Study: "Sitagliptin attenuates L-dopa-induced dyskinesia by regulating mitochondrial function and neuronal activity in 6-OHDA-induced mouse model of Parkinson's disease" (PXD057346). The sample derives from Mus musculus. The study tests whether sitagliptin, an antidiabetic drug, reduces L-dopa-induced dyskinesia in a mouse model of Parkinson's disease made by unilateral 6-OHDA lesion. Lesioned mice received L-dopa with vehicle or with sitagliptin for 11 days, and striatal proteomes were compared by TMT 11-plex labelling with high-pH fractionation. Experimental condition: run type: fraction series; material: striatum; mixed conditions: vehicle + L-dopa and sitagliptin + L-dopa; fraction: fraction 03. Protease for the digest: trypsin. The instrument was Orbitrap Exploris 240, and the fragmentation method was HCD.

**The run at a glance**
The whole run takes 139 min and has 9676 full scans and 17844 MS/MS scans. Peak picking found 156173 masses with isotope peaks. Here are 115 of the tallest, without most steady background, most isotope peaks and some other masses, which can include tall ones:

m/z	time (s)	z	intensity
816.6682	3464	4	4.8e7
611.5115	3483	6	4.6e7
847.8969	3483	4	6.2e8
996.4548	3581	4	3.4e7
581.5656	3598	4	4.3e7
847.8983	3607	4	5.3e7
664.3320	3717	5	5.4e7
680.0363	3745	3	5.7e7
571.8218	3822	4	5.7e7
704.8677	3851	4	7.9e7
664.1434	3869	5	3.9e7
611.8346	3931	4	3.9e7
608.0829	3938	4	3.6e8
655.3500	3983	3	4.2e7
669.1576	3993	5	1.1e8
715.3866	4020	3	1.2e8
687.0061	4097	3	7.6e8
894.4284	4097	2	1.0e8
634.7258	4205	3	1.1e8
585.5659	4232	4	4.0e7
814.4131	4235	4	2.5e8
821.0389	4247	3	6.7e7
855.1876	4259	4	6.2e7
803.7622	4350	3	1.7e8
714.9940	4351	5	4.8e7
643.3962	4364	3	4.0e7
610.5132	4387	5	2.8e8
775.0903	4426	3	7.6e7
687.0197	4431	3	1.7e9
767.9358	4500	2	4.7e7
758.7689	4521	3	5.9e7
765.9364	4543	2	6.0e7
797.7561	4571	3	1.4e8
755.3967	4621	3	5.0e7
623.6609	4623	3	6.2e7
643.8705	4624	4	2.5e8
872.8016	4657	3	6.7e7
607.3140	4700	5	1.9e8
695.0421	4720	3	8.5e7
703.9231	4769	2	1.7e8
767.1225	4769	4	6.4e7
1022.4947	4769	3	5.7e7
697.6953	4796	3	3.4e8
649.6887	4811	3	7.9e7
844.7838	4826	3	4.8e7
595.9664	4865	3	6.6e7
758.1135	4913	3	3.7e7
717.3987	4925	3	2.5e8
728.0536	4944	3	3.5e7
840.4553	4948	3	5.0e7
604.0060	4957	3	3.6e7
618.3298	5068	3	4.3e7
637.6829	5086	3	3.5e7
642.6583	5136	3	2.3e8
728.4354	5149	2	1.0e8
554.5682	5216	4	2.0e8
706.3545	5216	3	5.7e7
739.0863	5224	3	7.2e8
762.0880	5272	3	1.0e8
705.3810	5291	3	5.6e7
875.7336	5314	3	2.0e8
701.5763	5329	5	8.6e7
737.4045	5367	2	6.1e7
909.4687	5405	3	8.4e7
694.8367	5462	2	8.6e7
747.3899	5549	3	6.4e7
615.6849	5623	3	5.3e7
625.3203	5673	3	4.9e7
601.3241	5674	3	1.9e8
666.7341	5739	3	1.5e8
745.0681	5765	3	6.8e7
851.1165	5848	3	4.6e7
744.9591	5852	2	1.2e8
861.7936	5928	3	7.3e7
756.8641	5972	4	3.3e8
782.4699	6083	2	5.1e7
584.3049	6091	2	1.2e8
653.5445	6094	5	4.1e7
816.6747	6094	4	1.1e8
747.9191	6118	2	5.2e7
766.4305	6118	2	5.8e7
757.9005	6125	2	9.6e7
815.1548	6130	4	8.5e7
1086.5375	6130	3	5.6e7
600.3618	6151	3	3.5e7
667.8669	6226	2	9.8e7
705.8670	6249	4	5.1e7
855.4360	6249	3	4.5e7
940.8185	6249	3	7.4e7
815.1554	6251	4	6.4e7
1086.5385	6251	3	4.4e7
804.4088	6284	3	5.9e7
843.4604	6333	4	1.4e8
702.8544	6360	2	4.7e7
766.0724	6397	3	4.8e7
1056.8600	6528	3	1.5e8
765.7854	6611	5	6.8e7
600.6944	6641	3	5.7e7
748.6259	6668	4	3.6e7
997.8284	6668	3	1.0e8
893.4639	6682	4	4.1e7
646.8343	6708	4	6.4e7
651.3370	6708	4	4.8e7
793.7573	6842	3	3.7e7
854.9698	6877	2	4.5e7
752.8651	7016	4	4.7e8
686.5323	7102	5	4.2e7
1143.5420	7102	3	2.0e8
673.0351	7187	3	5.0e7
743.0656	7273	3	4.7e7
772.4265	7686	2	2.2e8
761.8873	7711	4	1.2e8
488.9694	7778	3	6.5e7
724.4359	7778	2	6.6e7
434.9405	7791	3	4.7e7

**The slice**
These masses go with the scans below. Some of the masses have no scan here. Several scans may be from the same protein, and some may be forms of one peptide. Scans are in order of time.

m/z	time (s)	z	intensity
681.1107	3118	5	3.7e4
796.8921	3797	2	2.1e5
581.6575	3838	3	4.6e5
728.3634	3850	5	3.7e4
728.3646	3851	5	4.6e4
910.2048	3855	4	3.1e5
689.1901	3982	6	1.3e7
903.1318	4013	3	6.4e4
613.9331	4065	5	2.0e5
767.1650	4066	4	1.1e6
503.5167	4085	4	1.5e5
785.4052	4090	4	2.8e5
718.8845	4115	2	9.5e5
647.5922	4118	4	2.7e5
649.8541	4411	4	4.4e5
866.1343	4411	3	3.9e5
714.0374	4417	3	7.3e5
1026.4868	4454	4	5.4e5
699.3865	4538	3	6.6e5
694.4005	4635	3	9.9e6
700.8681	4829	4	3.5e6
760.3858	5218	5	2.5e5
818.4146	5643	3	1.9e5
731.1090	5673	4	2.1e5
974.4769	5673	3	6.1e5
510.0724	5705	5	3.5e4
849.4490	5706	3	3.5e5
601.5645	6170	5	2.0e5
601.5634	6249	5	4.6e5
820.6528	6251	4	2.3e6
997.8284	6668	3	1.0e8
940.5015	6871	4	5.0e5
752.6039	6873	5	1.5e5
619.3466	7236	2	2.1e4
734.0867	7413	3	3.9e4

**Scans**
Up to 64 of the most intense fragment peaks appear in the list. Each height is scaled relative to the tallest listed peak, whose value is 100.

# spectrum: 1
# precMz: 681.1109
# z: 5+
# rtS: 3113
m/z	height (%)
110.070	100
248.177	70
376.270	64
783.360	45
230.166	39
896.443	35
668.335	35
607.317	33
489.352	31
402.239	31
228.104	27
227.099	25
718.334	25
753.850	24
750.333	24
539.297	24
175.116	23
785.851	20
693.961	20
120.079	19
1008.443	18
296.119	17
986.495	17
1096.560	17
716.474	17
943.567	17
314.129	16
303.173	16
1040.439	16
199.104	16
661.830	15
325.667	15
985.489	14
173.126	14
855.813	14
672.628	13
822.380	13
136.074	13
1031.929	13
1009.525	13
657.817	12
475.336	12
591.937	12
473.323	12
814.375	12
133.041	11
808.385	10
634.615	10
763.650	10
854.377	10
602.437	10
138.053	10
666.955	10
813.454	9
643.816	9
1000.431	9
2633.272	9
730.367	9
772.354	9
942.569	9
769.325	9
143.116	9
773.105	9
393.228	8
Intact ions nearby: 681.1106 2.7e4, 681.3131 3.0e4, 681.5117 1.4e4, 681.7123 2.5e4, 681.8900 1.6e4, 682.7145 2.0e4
Proposed sequence: [+229.1629]-YVDM[+15.9949]GC[+57.0215]SGLRDAHEENPESILDEHVQR, confident, 99%
Protein: Axin-1 (Axin1, O35625)
Annotation:
110.070: H immonium
133.041: C(cam) immonium
136.074: Y immonium
175.116: y1
199.104: internal PE-28
227.099: internal PE
230.166: intact tag
296.119: internal PES-18
303.173: y2
314.129: internal PES
325.667: y5-18(2+)
393.228: b1
402.239: y3
539.297: y4
607.317: b3
661.830: y11(2+)
668.335: y5
693.961: b16(3+)
750.333: b11(2+)
769.325: b18(3+)
783.360: y6
785.851: b12(2+)
854.377: b13(2+)
896.443: y7
1009.525: y8
1031.929: b16-17(2+)
1040.439: b16(2+)
1096.560: y9

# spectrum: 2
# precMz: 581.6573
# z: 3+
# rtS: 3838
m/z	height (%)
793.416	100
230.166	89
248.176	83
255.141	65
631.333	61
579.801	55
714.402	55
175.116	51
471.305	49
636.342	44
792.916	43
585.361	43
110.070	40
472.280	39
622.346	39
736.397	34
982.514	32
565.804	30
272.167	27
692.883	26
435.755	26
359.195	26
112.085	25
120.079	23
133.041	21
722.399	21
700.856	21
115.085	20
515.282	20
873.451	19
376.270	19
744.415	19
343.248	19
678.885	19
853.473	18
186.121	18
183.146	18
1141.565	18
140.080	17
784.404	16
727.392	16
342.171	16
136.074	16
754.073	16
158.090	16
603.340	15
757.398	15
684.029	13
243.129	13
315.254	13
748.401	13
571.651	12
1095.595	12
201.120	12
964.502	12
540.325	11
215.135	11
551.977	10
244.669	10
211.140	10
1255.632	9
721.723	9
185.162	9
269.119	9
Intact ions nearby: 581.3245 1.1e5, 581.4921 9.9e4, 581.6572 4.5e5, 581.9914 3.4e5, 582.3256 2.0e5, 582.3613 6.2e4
Proposed sequence: [+229.1629]-LQC[+57.0215]IEREIISPR, confident, 99%
Protein: mRNA-capping enzyme (Rngtt, O55236)
Annotation:
112.085: R-17 immonium
133.041: C(cam) immonium
158.090: y1-17
175.116: y1
201.120: internal IS
215.135: internal IE-28
230.166: intact tag
243.129: internal IE
255.141: y2-17
272.167: y2
315.254: a1
342.171: y3-17
343.248: b1
359.195: y3
435.755: y7(2+)
471.305: b2
472.280: y4
515.282: b6(2+)
579.801: b7(2+)
585.361: y5
603.340: a3
631.333: b3
636.342: b8(2+)
692.883: b9(2+)
700.856: y11(2+)
714.402: y6
727.392: b4-17
736.397: b10(2+)
744.415: b4
853.473: y7-17
873.451: b5
982.514: y8-17
1095.595: y9-17
1141.565: b7-17
1255.632: y10-17

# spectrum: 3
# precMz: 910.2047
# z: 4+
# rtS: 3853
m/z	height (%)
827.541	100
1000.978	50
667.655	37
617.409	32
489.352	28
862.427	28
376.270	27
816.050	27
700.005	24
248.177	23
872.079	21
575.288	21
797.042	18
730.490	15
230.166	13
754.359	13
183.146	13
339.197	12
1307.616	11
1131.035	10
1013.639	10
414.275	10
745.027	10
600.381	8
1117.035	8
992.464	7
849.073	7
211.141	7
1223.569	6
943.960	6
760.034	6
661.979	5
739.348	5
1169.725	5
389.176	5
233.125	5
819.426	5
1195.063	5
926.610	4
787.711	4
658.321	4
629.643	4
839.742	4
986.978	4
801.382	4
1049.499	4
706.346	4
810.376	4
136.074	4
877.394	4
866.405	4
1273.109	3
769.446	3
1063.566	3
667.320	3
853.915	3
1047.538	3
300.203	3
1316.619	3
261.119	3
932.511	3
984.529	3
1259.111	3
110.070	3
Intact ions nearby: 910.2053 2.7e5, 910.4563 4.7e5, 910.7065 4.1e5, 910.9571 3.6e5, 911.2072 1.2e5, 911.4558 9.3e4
Proposed sequence: [+229.1629]-SQSSSLLDM[+15.9949]GNM[+15.9949]SASDLDVADRTK[+229.1629]FDK[+229.1629], fairly confident, 90%
Protein: Exocyst complex component 1 (Exoc1, Q8R3S6)
Annotation:
230.166: intact tag
376.270: y1
706.346: b5
769.446: y9(2+)
819.426: b6
932.511: b7
984.529: y13(2+)
1047.538: b8
1063.566: y15(2+)

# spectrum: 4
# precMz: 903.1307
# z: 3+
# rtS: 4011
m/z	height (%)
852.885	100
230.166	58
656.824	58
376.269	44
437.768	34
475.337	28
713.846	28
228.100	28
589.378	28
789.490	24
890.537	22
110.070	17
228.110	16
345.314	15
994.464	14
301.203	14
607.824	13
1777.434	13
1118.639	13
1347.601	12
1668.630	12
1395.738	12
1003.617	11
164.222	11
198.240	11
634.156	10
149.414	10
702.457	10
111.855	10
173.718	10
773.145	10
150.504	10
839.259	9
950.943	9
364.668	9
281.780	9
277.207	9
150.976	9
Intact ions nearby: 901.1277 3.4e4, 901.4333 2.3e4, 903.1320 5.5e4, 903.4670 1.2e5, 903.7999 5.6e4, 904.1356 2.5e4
Proposed sequence: [+229.1629]-ATK[+229.1629]DYC[+57.0215]N[+0.9840]NYDLTSLNVK[+229.1629], fairly confident, 95%
Protein: Caskin-1 (Caskin1, Q6P9K8)
Annotation:
230.166: intact tag
301.203: b1
376.269: y1
437.768: b4(2+)
475.337: y2
589.378: y3
656.824: b7(2+)
702.457: y4
713.846: b8(2+)
789.490: y5
852.885: b10(2+)
890.537: y6
950.943: b12-18(2+)
994.464: b13-18(2+)
1003.617: y7
1118.639: y8
1395.738: y10

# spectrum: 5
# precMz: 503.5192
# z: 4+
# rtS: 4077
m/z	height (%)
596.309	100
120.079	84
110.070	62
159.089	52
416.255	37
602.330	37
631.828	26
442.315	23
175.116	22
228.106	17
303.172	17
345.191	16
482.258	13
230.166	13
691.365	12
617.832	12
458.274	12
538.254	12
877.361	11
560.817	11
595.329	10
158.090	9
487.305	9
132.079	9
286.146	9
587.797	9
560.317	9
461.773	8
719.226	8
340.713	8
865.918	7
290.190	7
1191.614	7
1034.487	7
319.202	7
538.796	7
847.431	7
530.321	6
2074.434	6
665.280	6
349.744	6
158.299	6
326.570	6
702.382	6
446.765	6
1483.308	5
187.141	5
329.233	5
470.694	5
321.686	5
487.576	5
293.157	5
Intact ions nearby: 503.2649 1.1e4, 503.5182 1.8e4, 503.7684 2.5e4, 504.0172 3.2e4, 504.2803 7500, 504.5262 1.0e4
Proposed sequence: [+229.1629]-DLHPRDIDAFWLQR, fairly confident, 90%
Protein: U5 small nuclear ribonucleoprotein 200 kDa helicase (Snrnp200, Q6P4T2)
Annotation:
110.070: H immonium
120.079: F immonium
158.090: y1-17
159.089: W immonium
175.116: y1
230.166: intact tag
286.146: y2-17
293.157: y4-17(2+)
303.172: y2
345.191: b1
416.255: y3
458.274: b2
482.258: b6(2+)
538.796: b7(2+)
587.797: b8-17(2+)
595.329: b3
596.309: b8(2+)
602.330: y4
631.828: b9(2+)
1191.614: b8

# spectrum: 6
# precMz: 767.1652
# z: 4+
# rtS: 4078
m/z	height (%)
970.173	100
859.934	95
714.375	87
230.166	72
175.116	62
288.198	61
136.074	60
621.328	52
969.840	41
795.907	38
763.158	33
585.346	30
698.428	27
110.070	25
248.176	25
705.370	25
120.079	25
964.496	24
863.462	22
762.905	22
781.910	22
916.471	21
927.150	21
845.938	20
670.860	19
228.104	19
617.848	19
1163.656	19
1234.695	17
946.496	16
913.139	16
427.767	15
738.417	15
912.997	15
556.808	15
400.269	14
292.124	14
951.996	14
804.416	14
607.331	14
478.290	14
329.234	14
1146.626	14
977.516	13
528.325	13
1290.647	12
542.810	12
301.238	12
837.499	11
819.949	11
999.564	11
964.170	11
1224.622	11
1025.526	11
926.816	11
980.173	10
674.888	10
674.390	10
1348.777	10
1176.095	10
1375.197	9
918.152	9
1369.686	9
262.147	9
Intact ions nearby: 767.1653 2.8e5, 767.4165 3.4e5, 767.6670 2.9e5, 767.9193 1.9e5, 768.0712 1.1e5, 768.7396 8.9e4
Proposed sequence: [+229.1629]-VAQGIREEEVSYQLAFNK[+229.1629]QELR, confident, 99%
Protein: Exocyst complex component 1 (Exoc1, Q8R3S6)
Annotation:
120.079: F immonium
136.074: Y immonium
175.116: y1
230.166: intact tag
288.198: y2
292.124: internal YQ
301.238: a1
329.234: b1
400.269: b2
427.767: b6(2+)
528.325: b3
556.808: b8(2+)
585.346: b4
617.848: y8(2+)
621.328: b9(2+)
670.860: b10(2+)
674.390: y9(2+)
674.888: y9(2+)+i
698.428: b5
705.370: b11-18(2+)
714.375: b11(2+)
738.417: y10(2+)
762.905: parent-17(4+)
763.158: parent-17(4+)+i
795.907: b12(2+)
819.949: y11(2+)
837.499: b6-17
859.934: b13(2+)
863.462: y12(2+)
912.997: y13(2+)
913.139: y21(3+)
916.471: b14(2+)
926.816: b20(3+)
927.150: b20(3+)+i
951.996: b15(2+)
977.516: y14(2+)
999.564: y6-17
1025.526: b16(2+)
1146.626: y7-17
1163.656: y7
1176.095: y17-17(2+)
1224.622: b9-17
1234.695: y8

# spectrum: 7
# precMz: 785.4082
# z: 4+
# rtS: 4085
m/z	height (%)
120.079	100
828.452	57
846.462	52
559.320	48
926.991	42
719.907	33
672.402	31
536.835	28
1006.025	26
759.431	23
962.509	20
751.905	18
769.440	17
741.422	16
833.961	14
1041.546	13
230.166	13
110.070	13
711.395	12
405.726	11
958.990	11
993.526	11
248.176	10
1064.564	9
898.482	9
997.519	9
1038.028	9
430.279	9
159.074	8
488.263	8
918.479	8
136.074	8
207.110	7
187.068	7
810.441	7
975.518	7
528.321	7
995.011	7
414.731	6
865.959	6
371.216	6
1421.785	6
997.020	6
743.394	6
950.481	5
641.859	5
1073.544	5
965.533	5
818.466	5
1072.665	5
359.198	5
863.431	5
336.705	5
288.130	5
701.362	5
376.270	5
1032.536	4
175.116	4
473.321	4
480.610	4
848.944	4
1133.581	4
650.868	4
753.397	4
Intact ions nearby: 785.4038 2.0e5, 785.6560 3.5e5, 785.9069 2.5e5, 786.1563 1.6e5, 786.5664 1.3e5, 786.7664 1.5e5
Proposed sequence: [+229.1629]-SLELSSFASAGEEVPAM[+15.9949]DSLRK[+229.1629]PSR, confident, 99%
Protein: Phosphatidylinositol-3,5-bisphosphate 3-phosphatase MTMR3 (Mtmr3, Q8K296)
Annotation:
120.079: F immonium
159.074: internal AS
175.116: y1
187.068: internal GE
230.166: intact tag
359.198: y3
430.279: b2
528.321: y7-17(2+)
536.835: y7(2+)
559.320: b3
672.402: b4
719.907: y11-64(2+)
741.422: b5-18
743.394: y11-17(2+)
751.905: y11(2+)
759.431: b5
818.466: a6
828.452: b6-18
833.961: y13-64(2+)
846.462: b6
865.959: y13(2+)
926.991: y15-64(2+)
950.481: y15-17(2+)
958.990: y15(2+)
965.533: a7
975.518: b7-18
993.526: b7
1006.025: y17-64(2+)
1038.028: y17(2+)
1041.546: y18-64(2+)
1064.564: b8
1072.665: y7
1073.544: y18(2+)
1133.581: b9-18

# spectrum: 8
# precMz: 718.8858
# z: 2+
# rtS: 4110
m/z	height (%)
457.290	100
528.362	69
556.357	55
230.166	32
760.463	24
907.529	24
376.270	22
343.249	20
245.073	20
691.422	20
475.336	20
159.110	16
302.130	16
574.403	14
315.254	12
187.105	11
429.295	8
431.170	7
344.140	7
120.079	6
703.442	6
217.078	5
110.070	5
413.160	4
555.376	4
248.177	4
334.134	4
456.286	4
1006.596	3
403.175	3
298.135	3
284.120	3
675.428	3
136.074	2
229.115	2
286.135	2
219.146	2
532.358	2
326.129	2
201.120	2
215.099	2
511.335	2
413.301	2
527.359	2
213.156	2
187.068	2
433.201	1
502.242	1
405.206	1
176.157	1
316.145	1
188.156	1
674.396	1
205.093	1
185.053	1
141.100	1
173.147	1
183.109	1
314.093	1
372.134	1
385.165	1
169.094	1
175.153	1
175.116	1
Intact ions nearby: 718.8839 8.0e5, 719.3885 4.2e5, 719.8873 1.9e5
Proposed sequence: SVDEVFGEVVK[+229.1629], confident, 99%
Protein: UMP-CMP kinase (Cmpk1, Q9DBP5)
Annotation:
120.079: F immonium
159.110: a2
169.094: b2-18
187.105: b2
230.166: intact tag
284.120: b3-18
286.135: internal GEV
302.130: b3
326.129: internal VDE-18
334.134: internal FGE
344.140: internal VDE
376.270: y1
403.175: a4
413.160: b4-18
431.170: b4
433.201: internal EVFG
475.336: y2
574.403: y3
703.442: y4
760.463: y5
907.529: y6
1006.596: y7

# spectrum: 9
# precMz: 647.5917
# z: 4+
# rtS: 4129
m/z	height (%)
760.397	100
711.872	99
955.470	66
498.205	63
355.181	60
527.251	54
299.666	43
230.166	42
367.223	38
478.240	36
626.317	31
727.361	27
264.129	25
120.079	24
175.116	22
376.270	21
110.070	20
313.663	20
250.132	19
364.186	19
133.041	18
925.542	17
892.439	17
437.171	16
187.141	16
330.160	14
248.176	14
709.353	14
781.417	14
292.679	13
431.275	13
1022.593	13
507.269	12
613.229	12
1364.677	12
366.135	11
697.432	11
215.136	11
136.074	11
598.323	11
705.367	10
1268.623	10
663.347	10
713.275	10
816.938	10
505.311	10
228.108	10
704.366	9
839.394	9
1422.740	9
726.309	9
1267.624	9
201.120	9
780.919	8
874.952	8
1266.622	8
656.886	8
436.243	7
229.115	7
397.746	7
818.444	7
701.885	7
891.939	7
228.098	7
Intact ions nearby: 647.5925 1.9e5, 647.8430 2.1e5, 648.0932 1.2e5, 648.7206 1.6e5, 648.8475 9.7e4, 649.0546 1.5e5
Proposed sequence: [+229.1629]-HC[+57.0215]VTLDLPPEK[+229.1629]LIDYC[+57.0215]R, confident, 99%
Protein: Leucine-rich PPR motif-containing protein, mitochondrial (Lrpprc, Q6PB66)
Annotation:
110.070: H immonium
133.041: C(cam) immonium
136.074: Y immonium
175.116: y1
187.141: internal TL-28
201.120: internal VT
215.136: internal TL
229.115: internal LD
230.166: intact tag
264.129: b2(2+)
313.663: b3(2+)
330.160: internal TLD
355.181: b4-18(2+)
364.186: b4(2+)
367.223: b1
478.240: b6(2+)
498.205: y3
507.269: y10(3+)
527.251: b2
598.323: a3
613.229: y4
626.317: b3
663.347: y8(2+)
697.432: internal PEK[+229.1629]L
709.353: b4-18
711.872: y9(2+)
726.309: y5
727.361: b4
760.397: y10(2+)
816.938: y11(2+)
839.394: y6
925.542: internal PEK[+229.1629]LID
955.470: b6
1422.740: y9

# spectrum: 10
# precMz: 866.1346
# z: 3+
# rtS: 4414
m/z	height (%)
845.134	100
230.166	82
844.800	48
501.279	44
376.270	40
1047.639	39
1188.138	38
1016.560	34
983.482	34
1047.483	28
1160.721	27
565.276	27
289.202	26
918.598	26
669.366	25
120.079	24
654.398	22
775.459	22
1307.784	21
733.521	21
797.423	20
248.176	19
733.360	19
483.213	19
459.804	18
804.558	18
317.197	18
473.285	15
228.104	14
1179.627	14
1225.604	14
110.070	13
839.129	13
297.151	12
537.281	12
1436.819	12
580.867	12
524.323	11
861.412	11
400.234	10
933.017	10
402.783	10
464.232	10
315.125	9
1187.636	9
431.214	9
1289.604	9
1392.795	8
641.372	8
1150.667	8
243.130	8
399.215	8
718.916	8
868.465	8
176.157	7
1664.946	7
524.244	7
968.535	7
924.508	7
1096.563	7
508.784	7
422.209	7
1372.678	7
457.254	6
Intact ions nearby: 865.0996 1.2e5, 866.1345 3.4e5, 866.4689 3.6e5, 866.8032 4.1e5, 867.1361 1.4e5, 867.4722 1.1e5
Proposed sequence: [+229.1629]-SM[+15.9949]TPAQADLEFLENAK[+229.1629]K[+229.1629], confident, 99%
Protein: Protein 4.1 (Epb41, P48193)
Annotation:
120.079: F immonium
230.166: intact tag
243.130: internal LE
289.202: a1
297.151: internal PAQ
315.125: internal QAD
317.197: b1
376.270: y1
400.234: b2-64
402.783: y3(2+)
459.804: y4(2+)
464.232: b2
483.213: internal PAQAD
501.279: b3-64
524.323: y5(2+)
537.281: a3
565.276: b3
580.867: y6(2+)
654.398: y7(2+)
669.366: b5-64
718.916: y8(2+)
733.360: b5
733.521: y2
775.459: y9(2+)
797.423: b6-64
804.558: y3
844.800: parent-64(3+)
845.134: parent-64(3+)+i
861.412: b6
868.465: b7-64
918.598: y4
983.482: b8-64
1016.560: y14(2+)
1047.483: b8
1047.639: y5
1096.563: b9-64
1160.721: y6
1225.604: b10-64
1289.604: b10
1307.784: y7
1372.678: b11-64
1436.819: y8
1664.946: y10

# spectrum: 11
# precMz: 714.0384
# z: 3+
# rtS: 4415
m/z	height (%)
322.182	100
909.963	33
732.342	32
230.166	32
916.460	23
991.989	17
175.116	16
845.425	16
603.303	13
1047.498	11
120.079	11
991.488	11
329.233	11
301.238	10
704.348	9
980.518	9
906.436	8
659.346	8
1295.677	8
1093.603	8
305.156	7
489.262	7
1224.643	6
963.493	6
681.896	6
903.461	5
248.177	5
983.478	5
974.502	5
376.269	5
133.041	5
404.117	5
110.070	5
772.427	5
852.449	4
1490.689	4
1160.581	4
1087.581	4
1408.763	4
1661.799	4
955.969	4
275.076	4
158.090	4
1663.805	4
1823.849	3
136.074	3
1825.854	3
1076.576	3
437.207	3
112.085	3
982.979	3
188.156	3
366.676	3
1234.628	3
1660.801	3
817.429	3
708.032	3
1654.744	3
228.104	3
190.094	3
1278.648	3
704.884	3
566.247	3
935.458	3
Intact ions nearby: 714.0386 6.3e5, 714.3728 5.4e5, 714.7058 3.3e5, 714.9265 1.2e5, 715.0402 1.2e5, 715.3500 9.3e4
Proposed sequence: [+229.1629]-VC[+57.0215]NELAMLGK[+229.1629]EDFR, confident, 99%
Protein: Vitamin D-binding protein (Gc, P21614)
Annotation:
112.085: R-17 immonium
120.079: F immonium
133.041: C(cam) immonium
158.090: y1-17
175.116: y1
230.166: intact tag
275.076: internal C[+57.0215]N
301.238: a1
305.156: y2-17
322.182: y2
329.233: b1
404.117: internal C[+57.0215]NE
437.207: y3
489.262: b2
566.247: y4
603.303: b3
659.346: internal GK[+229.1629]ED
704.348: a4
704.884: y10(2+)
708.032: parent-18(3+)
732.342: b4
817.429: a5
845.425: b5
852.449: b11(2+)
906.436: y13(2+)
909.963: b12(2+)
916.460: b6
963.493: y6-17
980.518: y6
1047.498: b7
1076.576: y7-17
1093.603: y7
1160.581: b8
1224.643: y8
1278.648: y9-17
1295.677: y9
1408.763: y10

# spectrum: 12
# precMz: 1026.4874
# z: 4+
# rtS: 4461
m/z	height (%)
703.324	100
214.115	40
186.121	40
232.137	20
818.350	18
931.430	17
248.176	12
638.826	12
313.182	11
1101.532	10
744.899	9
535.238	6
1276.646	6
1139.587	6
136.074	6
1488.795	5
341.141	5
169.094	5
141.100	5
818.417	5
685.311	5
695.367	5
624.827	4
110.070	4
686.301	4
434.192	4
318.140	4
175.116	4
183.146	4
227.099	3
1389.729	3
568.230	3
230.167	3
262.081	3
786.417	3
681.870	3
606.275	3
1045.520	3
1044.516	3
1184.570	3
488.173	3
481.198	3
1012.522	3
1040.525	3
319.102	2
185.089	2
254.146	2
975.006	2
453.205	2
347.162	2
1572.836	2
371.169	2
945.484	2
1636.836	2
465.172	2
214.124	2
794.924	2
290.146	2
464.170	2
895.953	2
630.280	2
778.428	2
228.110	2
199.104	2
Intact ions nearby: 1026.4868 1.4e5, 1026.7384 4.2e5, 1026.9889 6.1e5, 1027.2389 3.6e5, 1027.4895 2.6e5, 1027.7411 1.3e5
Proposed sequence: [+229.1629]-NVVPIC[+57.0215]QPSAGVHIVM[+15.9949]PGYYSPENM[+15.9949]GLLDPATSDGR, fairly confident, 90%
Protein: Glycerol-3-phosphate dehydrogenase, mitochondrial (Gpd2, Q64521)
Annotation:
110.070: H immonium
136.074: Y immonium
141.100: internal PA-28
169.094: internal PA
175.116: y1
185.089: internal PS
199.104: internal PE-28
227.099: internal PE
230.167: intact tag
232.137: y2
262.081: internal NM[+15.9949]
318.140: internal PGY
319.102: internal NM[+15.9949]G
341.141: internal PEN
347.162: y3
371.169: internal PIC[+57.0215]
434.192: y4
465.172: internal M[+15.9949]PGY
481.198: internal PGYY
488.173: internal PENM[+15.9949]
535.238: y5
568.230: internal PGYYS
606.275: y6
685.311: y7-18
686.301: y7-17
703.324: y7
818.350: y8
931.430: y9
1044.516: y10
1045.520: y10+i
1101.532: y11
1184.570: y12-64

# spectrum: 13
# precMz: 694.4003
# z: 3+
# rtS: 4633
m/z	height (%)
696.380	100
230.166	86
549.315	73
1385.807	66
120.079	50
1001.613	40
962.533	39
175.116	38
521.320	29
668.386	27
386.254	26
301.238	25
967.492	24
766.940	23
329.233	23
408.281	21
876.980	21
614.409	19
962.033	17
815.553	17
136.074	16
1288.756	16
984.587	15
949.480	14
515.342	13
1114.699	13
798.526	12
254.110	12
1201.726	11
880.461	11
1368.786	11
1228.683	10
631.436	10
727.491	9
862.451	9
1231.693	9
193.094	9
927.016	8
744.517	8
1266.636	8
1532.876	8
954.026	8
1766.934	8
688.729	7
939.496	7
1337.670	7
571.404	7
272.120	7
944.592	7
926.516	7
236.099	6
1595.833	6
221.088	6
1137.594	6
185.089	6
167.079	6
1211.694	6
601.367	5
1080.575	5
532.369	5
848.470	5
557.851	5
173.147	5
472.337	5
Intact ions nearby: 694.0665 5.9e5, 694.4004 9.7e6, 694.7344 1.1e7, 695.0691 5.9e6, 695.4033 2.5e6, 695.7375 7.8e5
Proposed sequence: [+229.1629]-VGYFPSSLGEAIVK[+229.1629]R, confident, 99%
Protein: Caskin-1 (Caskin1, Q6P9K8)
Annotation:
120.079: F immonium
136.074: Y immonium
167.079: internal PS-18
175.116: y1
185.089: internal PS
193.094: internal GY-28
221.088: internal GY
230.166: intact tag
254.110: internal PSS-18
272.120: internal PSS
301.238: a1
329.233: b1
386.254: b2
408.281: y5(2+)
515.342: y2-17
521.320: a3
532.369: y2
549.315: b3
557.851: y8(2+)
601.367: y9(2+)
614.409: y3-17
631.436: y3
668.386: a4
688.729: parent-17(3+)
696.380: b4
727.491: y4-17
744.517: y4
766.940: y12(2+)
798.526: y5-17
815.553: y5
848.470: y13(2+)
862.451: b6-18
876.980: y14(2+)
880.461: b6
939.496: a7
944.592: y6
949.480: b7-18
967.492: b7
984.587: y7-17
1001.613: y7
1080.575: b8
1114.699: y8
1137.594: b9
1201.726: y9
1266.636: b10
1288.756: y10
1337.670: b11
1368.786: y11-17
1385.807: y11
1532.876: y12

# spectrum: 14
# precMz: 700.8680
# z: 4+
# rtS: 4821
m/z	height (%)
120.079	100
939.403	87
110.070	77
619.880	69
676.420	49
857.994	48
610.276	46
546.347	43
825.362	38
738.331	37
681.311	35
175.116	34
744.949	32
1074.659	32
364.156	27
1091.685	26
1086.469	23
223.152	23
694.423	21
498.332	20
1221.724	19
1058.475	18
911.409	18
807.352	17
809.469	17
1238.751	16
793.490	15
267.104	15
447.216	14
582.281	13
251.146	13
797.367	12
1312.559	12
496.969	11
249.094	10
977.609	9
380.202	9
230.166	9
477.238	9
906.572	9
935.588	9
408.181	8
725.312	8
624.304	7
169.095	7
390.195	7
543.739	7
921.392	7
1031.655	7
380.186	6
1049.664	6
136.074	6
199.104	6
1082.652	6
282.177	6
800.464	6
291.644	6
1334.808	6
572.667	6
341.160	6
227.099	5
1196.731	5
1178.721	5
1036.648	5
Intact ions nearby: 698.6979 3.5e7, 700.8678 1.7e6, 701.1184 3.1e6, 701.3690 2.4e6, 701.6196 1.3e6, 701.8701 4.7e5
Proposed sequence: [+229.1629]-C[+57.0215]GYAGSNFPEHIFPALVGRPIIR, confident, 99%
Protein: Actin-related protein 2 (Actr2, P61161)
Annotation:
110.070: H immonium
120.079: F immonium
136.074: Y immonium
169.095: internal PA
175.116: y1
199.104: internal PE-28
223.152: internal HI-28
227.099: internal PE
230.166: intact tag
249.094: internal EH-18
251.146: internal HI
267.104: internal EH
282.177: internal PAL
364.156: internal PEH
380.186: internal EHI
390.195: b1
447.216: b2
477.238: internal PEHI
496.969: y13(3+)
498.332: y4
546.347: y10(2+)
582.281: a3
610.276: b3
619.880: y11(2+)
624.304: internal PEHIF
676.420: y12(2+)
681.311: b4
694.423: y6-17
725.312: b11(2+)
738.331: b5
744.949: y13(2+)
793.490: y7-17
797.367: a6
800.464: y14-18(2+)
807.352: b6-18
809.469: y14(2+)
825.362: b6
857.994: y15(2+)
906.572: y8-17
911.409: a7
921.392: b7-18
939.403: b7
977.609: y9-17
1058.475: a8
1074.659: y10-17
1086.469: b8
1091.685: y10
1221.724: y11-17
1238.751: y11
1312.559: b10
1334.808: y12-17

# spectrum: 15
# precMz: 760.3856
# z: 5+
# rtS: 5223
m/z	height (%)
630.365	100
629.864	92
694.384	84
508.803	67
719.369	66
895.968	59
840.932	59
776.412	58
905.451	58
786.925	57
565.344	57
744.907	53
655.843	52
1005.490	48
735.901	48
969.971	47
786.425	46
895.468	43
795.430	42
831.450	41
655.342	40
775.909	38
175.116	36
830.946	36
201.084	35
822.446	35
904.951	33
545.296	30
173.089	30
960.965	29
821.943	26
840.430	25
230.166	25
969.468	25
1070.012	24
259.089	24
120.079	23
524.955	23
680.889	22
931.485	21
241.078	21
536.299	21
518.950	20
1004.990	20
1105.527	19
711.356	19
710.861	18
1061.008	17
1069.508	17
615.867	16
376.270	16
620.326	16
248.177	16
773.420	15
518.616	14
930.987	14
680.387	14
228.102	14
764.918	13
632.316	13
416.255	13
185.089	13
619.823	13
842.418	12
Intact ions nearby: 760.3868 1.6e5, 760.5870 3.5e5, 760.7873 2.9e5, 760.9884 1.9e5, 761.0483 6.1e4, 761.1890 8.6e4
Proposed sequence: [+229.1629]-QAK[+229.1629]TELEETTAEAEEEIQALTAHRDEIQR, confident, 98%
Protein: Citron Rho-interacting kinase (Cit, P49025)
Annotation:
173.089: internal TA
175.116: y1
201.084: internal AE
230.166: intact tag
241.078: internal EE-18
259.089: internal EE
416.255: y3
508.803: b5(2+)
545.296: y4
565.344: b6(2+)
619.823: y10(2+)
620.326: y10(2+)+i
629.864: b7(2+)
630.365: b7(2+)+i
655.342: y11(2+)
655.843: y11(2+)+i
694.384: b8(2+)
710.861: y12-17(2+)
711.356: y12-17(2+)+i
719.369: y12(2+)
735.901: b9-18(2+)
744.907: b9(2+)
775.909: y13(2+)
776.412: y13(2+)+i
786.425: b10-18(2+)
786.925: b10-18(2+)+i
795.430: b10(2+)
821.943: b11-18(2+)
822.446: b11-18(2+)+i
830.946: b11(2+)
831.450: b11(2+)+i
840.430: y14(2+)
895.468: b12(2+)
895.968: b12(2+)+i
904.951: y15(2+)
905.451: y15(2+)+i
930.987: b13(2+)
931.485: b13(2+)+i
960.965: y16-17(2+)
969.468: y16(2+)
969.971: y16(2+)+i
1004.990: y17(2+)
1069.508: y18(2+)
1070.012: y18(2+)+i

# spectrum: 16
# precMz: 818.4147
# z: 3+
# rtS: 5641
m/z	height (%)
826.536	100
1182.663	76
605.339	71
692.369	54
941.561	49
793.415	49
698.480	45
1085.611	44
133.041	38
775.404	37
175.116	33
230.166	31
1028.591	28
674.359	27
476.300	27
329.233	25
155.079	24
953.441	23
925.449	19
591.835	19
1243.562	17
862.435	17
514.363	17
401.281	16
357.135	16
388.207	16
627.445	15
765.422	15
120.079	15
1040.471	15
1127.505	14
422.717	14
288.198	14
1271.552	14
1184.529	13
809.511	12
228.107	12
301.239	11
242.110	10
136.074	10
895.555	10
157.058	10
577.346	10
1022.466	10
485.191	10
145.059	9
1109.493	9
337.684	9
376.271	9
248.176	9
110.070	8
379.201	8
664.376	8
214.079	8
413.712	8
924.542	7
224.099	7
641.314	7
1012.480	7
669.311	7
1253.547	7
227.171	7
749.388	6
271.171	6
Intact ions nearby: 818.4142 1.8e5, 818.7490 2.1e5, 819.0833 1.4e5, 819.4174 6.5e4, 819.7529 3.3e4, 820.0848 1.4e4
Proposed sequence: [+229.1629]-VFESTC[+57.0215]SSGSPGSN[+0.9840]QALLLLR, confident, 98%
Protein: Leucine-rich PPR motif-containing protein, mitochondrial (Lrpprc, Q6PB66)
Annotation:
120.079: F immonium
133.041: C(cam) immonium
145.059: internal SG
155.079: internal PG
175.116: y1
224.099: internal GSP-18
227.171: internal LL
230.166: intact tag
242.110: internal GSP
271.171: y2-17
288.198: y2
301.239: a1
329.233: b1
357.135: internal PGSN[+0.9840]
401.281: y3
476.300: b2
485.191: internal PGSN[+0.9840]Q
514.363: y4
577.346: a3
591.835: y11(2+)
605.339: b3
627.445: y5
664.376: a4
674.359: b4-18
692.369: b4
698.480: y6
765.422: a5
775.404: b5-18
793.415: b5
809.511: y7-17
826.536: y7
924.542: y8-17
925.449: a6
941.561: y8
953.441: b6
1012.480: a7
1022.466: b7-18
1028.591: y9
1040.471: b7
1085.611: y10
1109.493: b8-18
1127.505: b8
1182.663: y11
1184.529: b9
1243.562: a10
1253.547: b10-18
1271.552: b10

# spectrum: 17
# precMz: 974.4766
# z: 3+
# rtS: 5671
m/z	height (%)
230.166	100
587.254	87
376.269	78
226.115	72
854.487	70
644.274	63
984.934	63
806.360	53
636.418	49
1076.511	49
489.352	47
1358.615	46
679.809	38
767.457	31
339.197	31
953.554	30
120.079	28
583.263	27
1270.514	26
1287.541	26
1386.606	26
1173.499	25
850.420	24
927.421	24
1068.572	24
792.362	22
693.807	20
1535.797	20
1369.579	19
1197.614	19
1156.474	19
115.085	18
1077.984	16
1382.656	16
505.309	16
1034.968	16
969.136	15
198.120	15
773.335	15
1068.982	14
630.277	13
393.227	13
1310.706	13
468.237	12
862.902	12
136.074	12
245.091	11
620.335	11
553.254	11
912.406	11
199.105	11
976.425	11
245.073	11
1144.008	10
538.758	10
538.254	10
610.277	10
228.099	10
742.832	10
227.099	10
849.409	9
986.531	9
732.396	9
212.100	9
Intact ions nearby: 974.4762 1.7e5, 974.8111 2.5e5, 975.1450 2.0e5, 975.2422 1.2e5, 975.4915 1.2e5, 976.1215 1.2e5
Proposed sequence: [+229.1629]-YC[+57.0215]GYREDNVPQLEDVSMFLK[+229.1629], confident, 99%
Protein: Tryptophan 5-hydroxylase 2 (Tph2, Q8CGV2)
Annotation:
120.079: F immonium
136.074: Y immonium
198.120: internal PQ-28
226.115: internal PQ
230.166: intact tag
245.073: internal ED
339.197: internal PQL
376.269: y1
393.227: b1
468.237: internal PQLE
489.352: y2
553.254: b2
583.263: internal PQLED
587.254: b7(2+)
610.277: b3
636.418: y3
644.274: b8(2+)
693.807: b9(2+)
767.457: y4
773.335: b4
806.360: b11(2+)
854.487: y5
862.902: b12(2+)
912.406: b5-17
927.421: b13(2+)
953.554: y6
976.425: b14-17(2+)
984.934: b14(2+)
1068.572: y7
1068.982: b16-18(2+)
1077.984: b16(2+)
1156.474: b7-17
1173.499: b7
1197.614: y8
1270.514: b8-17
1287.541: b8
1310.706: y9
1358.615: a9
1369.579: b9-17
1386.606: b9
1535.797: y11

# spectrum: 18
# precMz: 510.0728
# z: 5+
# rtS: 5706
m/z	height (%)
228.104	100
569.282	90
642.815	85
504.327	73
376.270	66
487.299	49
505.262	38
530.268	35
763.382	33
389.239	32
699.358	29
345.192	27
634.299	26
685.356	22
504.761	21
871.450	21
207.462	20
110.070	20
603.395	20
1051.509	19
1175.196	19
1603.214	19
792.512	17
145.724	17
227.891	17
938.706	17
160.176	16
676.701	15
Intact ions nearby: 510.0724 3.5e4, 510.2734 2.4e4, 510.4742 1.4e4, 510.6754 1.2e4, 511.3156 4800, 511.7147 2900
Proposed sequence: [+229.1629]-N[+0.9840]GQVELHEFLQLM[+15.9949]SAVQK[+229.1629], confident, 99%
Protein: Glycerol-3-phosphate dehydrogenase, mitochondrial (Gpd2, Q64521)
Annotation:
110.070: H immonium
345.192: b1
376.270: y1
487.299: y2-17
504.327: y2
504.761: b7(2+)
530.268: b3
569.282: b8(2+)
603.395: y3
634.299: b9-17(2+)
642.815: b9(2+)
699.358: b10(2+)
763.382: b11(2+)

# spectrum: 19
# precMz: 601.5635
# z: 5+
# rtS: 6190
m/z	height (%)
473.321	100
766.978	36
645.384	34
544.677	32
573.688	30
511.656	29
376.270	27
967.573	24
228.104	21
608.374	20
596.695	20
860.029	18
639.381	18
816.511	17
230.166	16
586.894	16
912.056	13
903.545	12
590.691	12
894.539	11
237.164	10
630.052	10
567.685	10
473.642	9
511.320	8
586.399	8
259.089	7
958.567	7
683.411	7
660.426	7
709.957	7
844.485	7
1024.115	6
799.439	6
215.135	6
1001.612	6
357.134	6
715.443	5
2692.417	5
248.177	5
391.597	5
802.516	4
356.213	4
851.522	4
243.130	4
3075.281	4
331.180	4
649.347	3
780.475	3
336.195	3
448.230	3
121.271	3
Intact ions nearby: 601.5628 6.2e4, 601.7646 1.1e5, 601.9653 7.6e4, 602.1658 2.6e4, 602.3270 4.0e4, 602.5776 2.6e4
Proposed sequence: [+229.1629]-K[+229.1629]K[+229.1629]IDFVNVSSQLLEELPK[+229.1629], confident, 99%
Protein: a variant or close relative of Exocyst complex component 1 (Exoc1, Q8R3S6)
Annotation:
215.135: internal LE-28
230.166: intact tag
237.164: y2(2+)
243.130: internal LE
259.089: internal EE
356.213: internal LLE
376.270: y1
391.597: b4(3+)
473.321: y2
473.642: b6(3+)
511.656: b7(3+)
544.677: b8(3+)
573.688: b9(3+)
586.399: y3
586.894: b4(2+)
645.384: b11(3+)
660.426: b5(2+)
709.957: b6(2+)
715.443: y4
766.978: b7(2+)
816.511: b8(2+)
844.485: y5
851.522: b9-17(2+)
860.029: b9(2+)
894.539: b10-18(2+)
903.545: b10(2+)
958.567: b11-18(2+)
967.573: b11(2+)
1024.115: b12(2+)

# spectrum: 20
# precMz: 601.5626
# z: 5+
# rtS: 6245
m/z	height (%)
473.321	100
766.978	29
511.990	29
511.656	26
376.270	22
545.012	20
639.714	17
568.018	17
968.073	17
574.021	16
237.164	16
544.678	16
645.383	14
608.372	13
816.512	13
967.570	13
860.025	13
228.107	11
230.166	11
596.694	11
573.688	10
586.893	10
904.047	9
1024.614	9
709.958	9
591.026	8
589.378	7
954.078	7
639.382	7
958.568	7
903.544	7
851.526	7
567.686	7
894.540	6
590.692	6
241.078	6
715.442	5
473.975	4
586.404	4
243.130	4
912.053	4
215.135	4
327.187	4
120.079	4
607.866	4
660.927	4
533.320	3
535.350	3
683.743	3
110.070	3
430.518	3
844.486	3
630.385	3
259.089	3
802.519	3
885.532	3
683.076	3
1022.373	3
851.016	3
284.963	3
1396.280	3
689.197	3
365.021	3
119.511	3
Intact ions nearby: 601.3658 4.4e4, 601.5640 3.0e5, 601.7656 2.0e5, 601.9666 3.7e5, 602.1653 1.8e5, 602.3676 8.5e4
Same precursor as scan 19. Recurring here: scan 19's b11(2+), b11(3+), y1, y2, y2(2+), y3, y4 and y5.
Proposed sequence: [+229.1629]-K[+229.1629]K[+229.1629]IDFVNVSSQLLEELPK[+229.1629], confident, 99%
Protein: a variant or close relative of Exocyst complex component 1 (Exoc1, Q8R3S6)
Annotation:
120.079: F immonium
215.135: internal LE-28
230.166: intact tag
237.164: y2(2+)
241.078: internal EE-18
243.130: internal LE
259.089: internal EE
376.270: y1
473.321: y2
511.656: b7(3+)
511.990: b7(3+)+i
544.678: b8(3+)
545.012: b8(3+)+i
573.688: b9(3+)
574.021: b9(3+)+i
586.404: y3
586.893: b4(2+)
645.383: b11(3+)
683.076: b12(3+)
709.958: b6(2+)
715.442: y4
766.978: b7(2+)
816.512: b8(2+)
844.486: y5
851.016: b9-18(2+)
860.025: b9(2+)
894.540: b10-18(2+)
903.544: b10(2+)
904.047: b10(2+)+i
958.568: b11-18(2+)
967.570: b11(2+)
968.073: b11(2+)+i

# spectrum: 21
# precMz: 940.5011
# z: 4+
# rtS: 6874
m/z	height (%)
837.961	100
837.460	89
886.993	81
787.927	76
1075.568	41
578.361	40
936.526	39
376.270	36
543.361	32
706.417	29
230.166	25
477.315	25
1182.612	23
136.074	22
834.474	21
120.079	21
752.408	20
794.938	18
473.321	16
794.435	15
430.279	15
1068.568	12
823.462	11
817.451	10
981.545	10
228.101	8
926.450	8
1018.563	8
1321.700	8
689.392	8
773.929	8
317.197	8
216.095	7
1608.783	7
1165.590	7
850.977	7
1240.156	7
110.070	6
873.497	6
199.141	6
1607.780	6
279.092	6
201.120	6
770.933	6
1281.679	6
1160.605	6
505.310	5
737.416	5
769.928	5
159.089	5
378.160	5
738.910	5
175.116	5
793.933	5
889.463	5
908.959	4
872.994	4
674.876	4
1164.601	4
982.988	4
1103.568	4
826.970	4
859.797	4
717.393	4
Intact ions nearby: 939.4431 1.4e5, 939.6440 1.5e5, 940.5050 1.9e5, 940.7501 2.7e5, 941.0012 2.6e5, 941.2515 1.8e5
Proposed sequence: [+229.1629]-SLIPSYIRDSAAAVVVYDITNVNSFQQTTK[+229.1629], confident, 99%
Protein: a variant or close relative of Ras-related protein Rab-6A (Rab6a, P35279)
Annotation:
120.079: F immonium
136.074: Y immonium
199.141: internal VV
216.095: internal TN
230.166: intact tag
279.092: internal YD
317.197: b1
376.270: y1
378.160: internal VYD
430.279: b2
477.315: y2
543.361: b3
578.361: y3
689.392: y4-17
706.417: y4
752.408: b12(2+)
787.927: b13(2+)
817.451: y5-17
834.474: y5
837.460: b14(2+)
837.961: b14(2+)+i
886.993: b15(2+)
936.526: b16(2+)
981.545: y6
1068.568: y7
1075.568: b18(2+)
1164.601: y8-18
1165.590: y8-17
1182.612: y8
1281.679: y9

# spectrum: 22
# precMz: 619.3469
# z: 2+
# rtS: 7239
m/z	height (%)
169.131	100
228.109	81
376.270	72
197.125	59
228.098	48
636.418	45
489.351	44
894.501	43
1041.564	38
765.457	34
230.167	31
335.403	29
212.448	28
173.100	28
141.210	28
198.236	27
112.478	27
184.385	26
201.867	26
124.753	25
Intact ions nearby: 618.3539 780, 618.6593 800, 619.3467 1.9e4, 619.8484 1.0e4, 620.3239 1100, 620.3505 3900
Proposed sequence: unknown

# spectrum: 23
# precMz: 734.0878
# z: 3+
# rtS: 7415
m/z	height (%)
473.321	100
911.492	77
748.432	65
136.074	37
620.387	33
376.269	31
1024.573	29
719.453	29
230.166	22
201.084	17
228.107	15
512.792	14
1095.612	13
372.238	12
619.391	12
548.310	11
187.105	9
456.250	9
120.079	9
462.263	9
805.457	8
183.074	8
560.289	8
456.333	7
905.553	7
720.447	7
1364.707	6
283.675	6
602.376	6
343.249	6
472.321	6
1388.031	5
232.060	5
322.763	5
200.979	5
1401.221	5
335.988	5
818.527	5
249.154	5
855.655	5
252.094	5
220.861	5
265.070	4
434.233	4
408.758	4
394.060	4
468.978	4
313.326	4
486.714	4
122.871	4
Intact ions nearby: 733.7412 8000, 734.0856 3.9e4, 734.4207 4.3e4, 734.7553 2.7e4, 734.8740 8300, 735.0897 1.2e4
Proposed sequence: [+229.1629]-ILYEYLAEASVVFPK[+229.1629], fairly confident, 90%
Protein: Neurofibromin (Nf1, Q04690)
Annotation:
120.079: F immonium
136.074: Y immonium
183.074: internal AE-18
187.105: internal SV
201.084: internal AE
230.166: intact tag
343.249: b1
376.269: y1
456.333: b2
473.321: y2
602.376: y3-18
619.391: b3
620.387: y3
719.453: y4
748.432: b4
818.527: y5
905.553: y6
911.492: b5
1024.573: b6
1095.612: b7
1364.707: b10-18

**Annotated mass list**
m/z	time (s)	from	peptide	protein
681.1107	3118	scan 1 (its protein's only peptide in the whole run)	[+229.1629]-YVDM[+15.9949]GC[+57.0215]SGLRDAHEENPESILDEHVQR	Axin1 (rests on one peptide)
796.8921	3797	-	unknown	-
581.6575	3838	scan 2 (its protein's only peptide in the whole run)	[+229.1629]-LQC[+57.0215]IEREIISPR	Rngtt (rests on one peptide)
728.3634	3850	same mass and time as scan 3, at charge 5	[+229.1629]-SQSSSLLDM[+15.9949]GNM[+15.9949]SASDLDVADRTK[+229.1629]FDK[+229.1629]	Exoc1
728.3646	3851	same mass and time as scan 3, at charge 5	[+229.1629]-SQSSSLLDM[+15.9949]GNM[+15.9949]SASDLDVADRTK[+229.1629]FDK[+229.1629]	Exoc1
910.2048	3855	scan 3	[+229.1629]-SQSSSLLDM[+15.9949]GNM[+15.9949]SASDLDVADRTK[+229.1629]FDK[+229.1629]	Exoc1
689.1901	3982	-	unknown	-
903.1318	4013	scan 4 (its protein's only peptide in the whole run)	[+229.1629]-ATK[+229.1629]DYC[+57.0215]N[+0.9840]NYDLTSLNVK[+229.1629]	Caskin1 (rests on one peptide)
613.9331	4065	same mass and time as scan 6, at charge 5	[+229.1629]-VAQGIREEEVSYQLAFNK[+229.1629]QELR	Exoc1
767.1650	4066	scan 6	[+229.1629]-VAQGIREEEVSYQLAFNK[+229.1629]QELR	Exoc1
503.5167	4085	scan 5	[+229.1629]-DLHPRDIDAFWLQR	Snrnp200
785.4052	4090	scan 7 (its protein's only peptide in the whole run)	[+229.1629]-SLELSSFASAGEEVPAM[+15.9949]DSLRK[+229.1629]PSR	Mtmr3 (rests on one peptide)
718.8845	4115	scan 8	SVDEVFGEVVK[+229.1629]	Cmpk1
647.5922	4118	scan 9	[+229.1629]-HC[+57.0215]VTLDLPPEK[+229.1629]LIDYC[+57.0215]R	Lrpprc
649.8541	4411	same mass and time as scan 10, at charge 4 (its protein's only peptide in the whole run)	[+229.1629]-SM[+15.9949]TPAQADLEFLENAK[+229.1629]K[+229.1629]	Epb41 (rests on one peptide)
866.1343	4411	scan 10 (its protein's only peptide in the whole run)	[+229.1629]-SM[+15.9949]TPAQADLEFLENAK[+229.1629]K[+229.1629]	Epb41 (rests on one peptide)
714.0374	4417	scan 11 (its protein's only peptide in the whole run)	[+229.1629]-VC[+57.0215]NELAMLGK[+229.1629]EDFR	Gc (rests on one peptide)
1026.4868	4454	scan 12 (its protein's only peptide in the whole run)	[+229.1629]-NVVPIC[+57.0215]QPSAGVHIVM[+15.9949]PGYYSPENM[+15.9949]GLLDPATSDGR	Gpd2 (rests on one peptide)
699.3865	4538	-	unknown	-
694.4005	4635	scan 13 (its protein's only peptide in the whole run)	[+229.1629]-VGYFPSSLGEAIVK[+229.1629]R	Caskin1 (rests on one peptide)
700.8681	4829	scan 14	[+229.1629]-C[+57.0215]GYAGSNFPEHIFPALVGRPIIR	Actr2
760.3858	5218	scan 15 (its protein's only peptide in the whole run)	[+229.1629]-QAK[+229.1629]TELEETTAEAEEEIQALTAHRDEIQR	Cit (rests on one peptide)
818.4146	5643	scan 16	[+229.1629]-VFESTC[+57.0215]SSGSPGSN[+0.9840]QALLLLR	Lrpprc
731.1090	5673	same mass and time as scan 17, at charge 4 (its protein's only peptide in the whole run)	[+229.1629]-YC[+57.0215]GYREDNVPQLEDVSMFLK[+229.1629]	Tph2 (rests on one peptide)
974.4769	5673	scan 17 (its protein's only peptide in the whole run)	[+229.1629]-YC[+57.0215]GYREDNVPQLEDVSMFLK[+229.1629]	Tph2 (rests on one peptide)
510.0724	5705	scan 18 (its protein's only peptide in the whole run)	[+229.1629]-N[+0.9840]GQVELHEFLQLM[+15.9949]SAVQK[+229.1629]	Gpd2 (rests on one peptide)
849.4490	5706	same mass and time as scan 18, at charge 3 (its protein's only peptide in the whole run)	[+229.1629]-N[+0.9840]GQVELHEFLQLM[+15.9949]SAVQK[+229.1629]	Gpd2 (rests on one peptide)
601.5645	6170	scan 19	[+229.1629]-K[+229.1629]K[+229.1629]IDFVNVSSQLLEELPK[+229.1629]	a variant or close relative of Exoc1
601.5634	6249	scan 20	[+229.1629]-K[+229.1629]K[+229.1629]IDFVNVSSQLLEELPK[+229.1629]	a variant or close relative of Exoc1
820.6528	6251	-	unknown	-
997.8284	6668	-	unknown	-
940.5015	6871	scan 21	[+229.1629]-SLIPSYIRDSAAAVVVYDITNVNSFQQTTK[+229.1629]	a variant or close relative of Rab6a
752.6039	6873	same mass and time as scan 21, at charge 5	[+229.1629]-SLIPSYIRDSAAAVVVYDITNVNSFQQTTK[+229.1629]	a variant or close relative of Rab6a
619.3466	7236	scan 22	unknown	-
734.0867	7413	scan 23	[+229.1629]-ILYEYLAEASVVFPK[+229.1629]	Nf1

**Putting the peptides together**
- Scans 3, 6, 19 and 20: 3 peptides of Exocyst complex component 1 (Exoc1, Q8R3S6) or of its close relatives.
- Scans 4 and 13: 2 peptides of Caskin-1 (Caskin1, Q6P9K8). These scans cover residues 288-304 and 334-348 of its 1431 residues.
- Scans 9 and 16: 2 peptides of Leucine-rich PPR motif-containing protein, mitochondrial (Lrpprc, Q6PB66). These scans cover residues 107-127 and 378-394 of its 1392 residues.
- Scans 12 and 18: 2 peptides of Glycerol-3-phosphate dehydrogenase, mitochondrial (Gpd2, Q64521). These scans cover residues 304-339 and 676-693 of its 727 residues.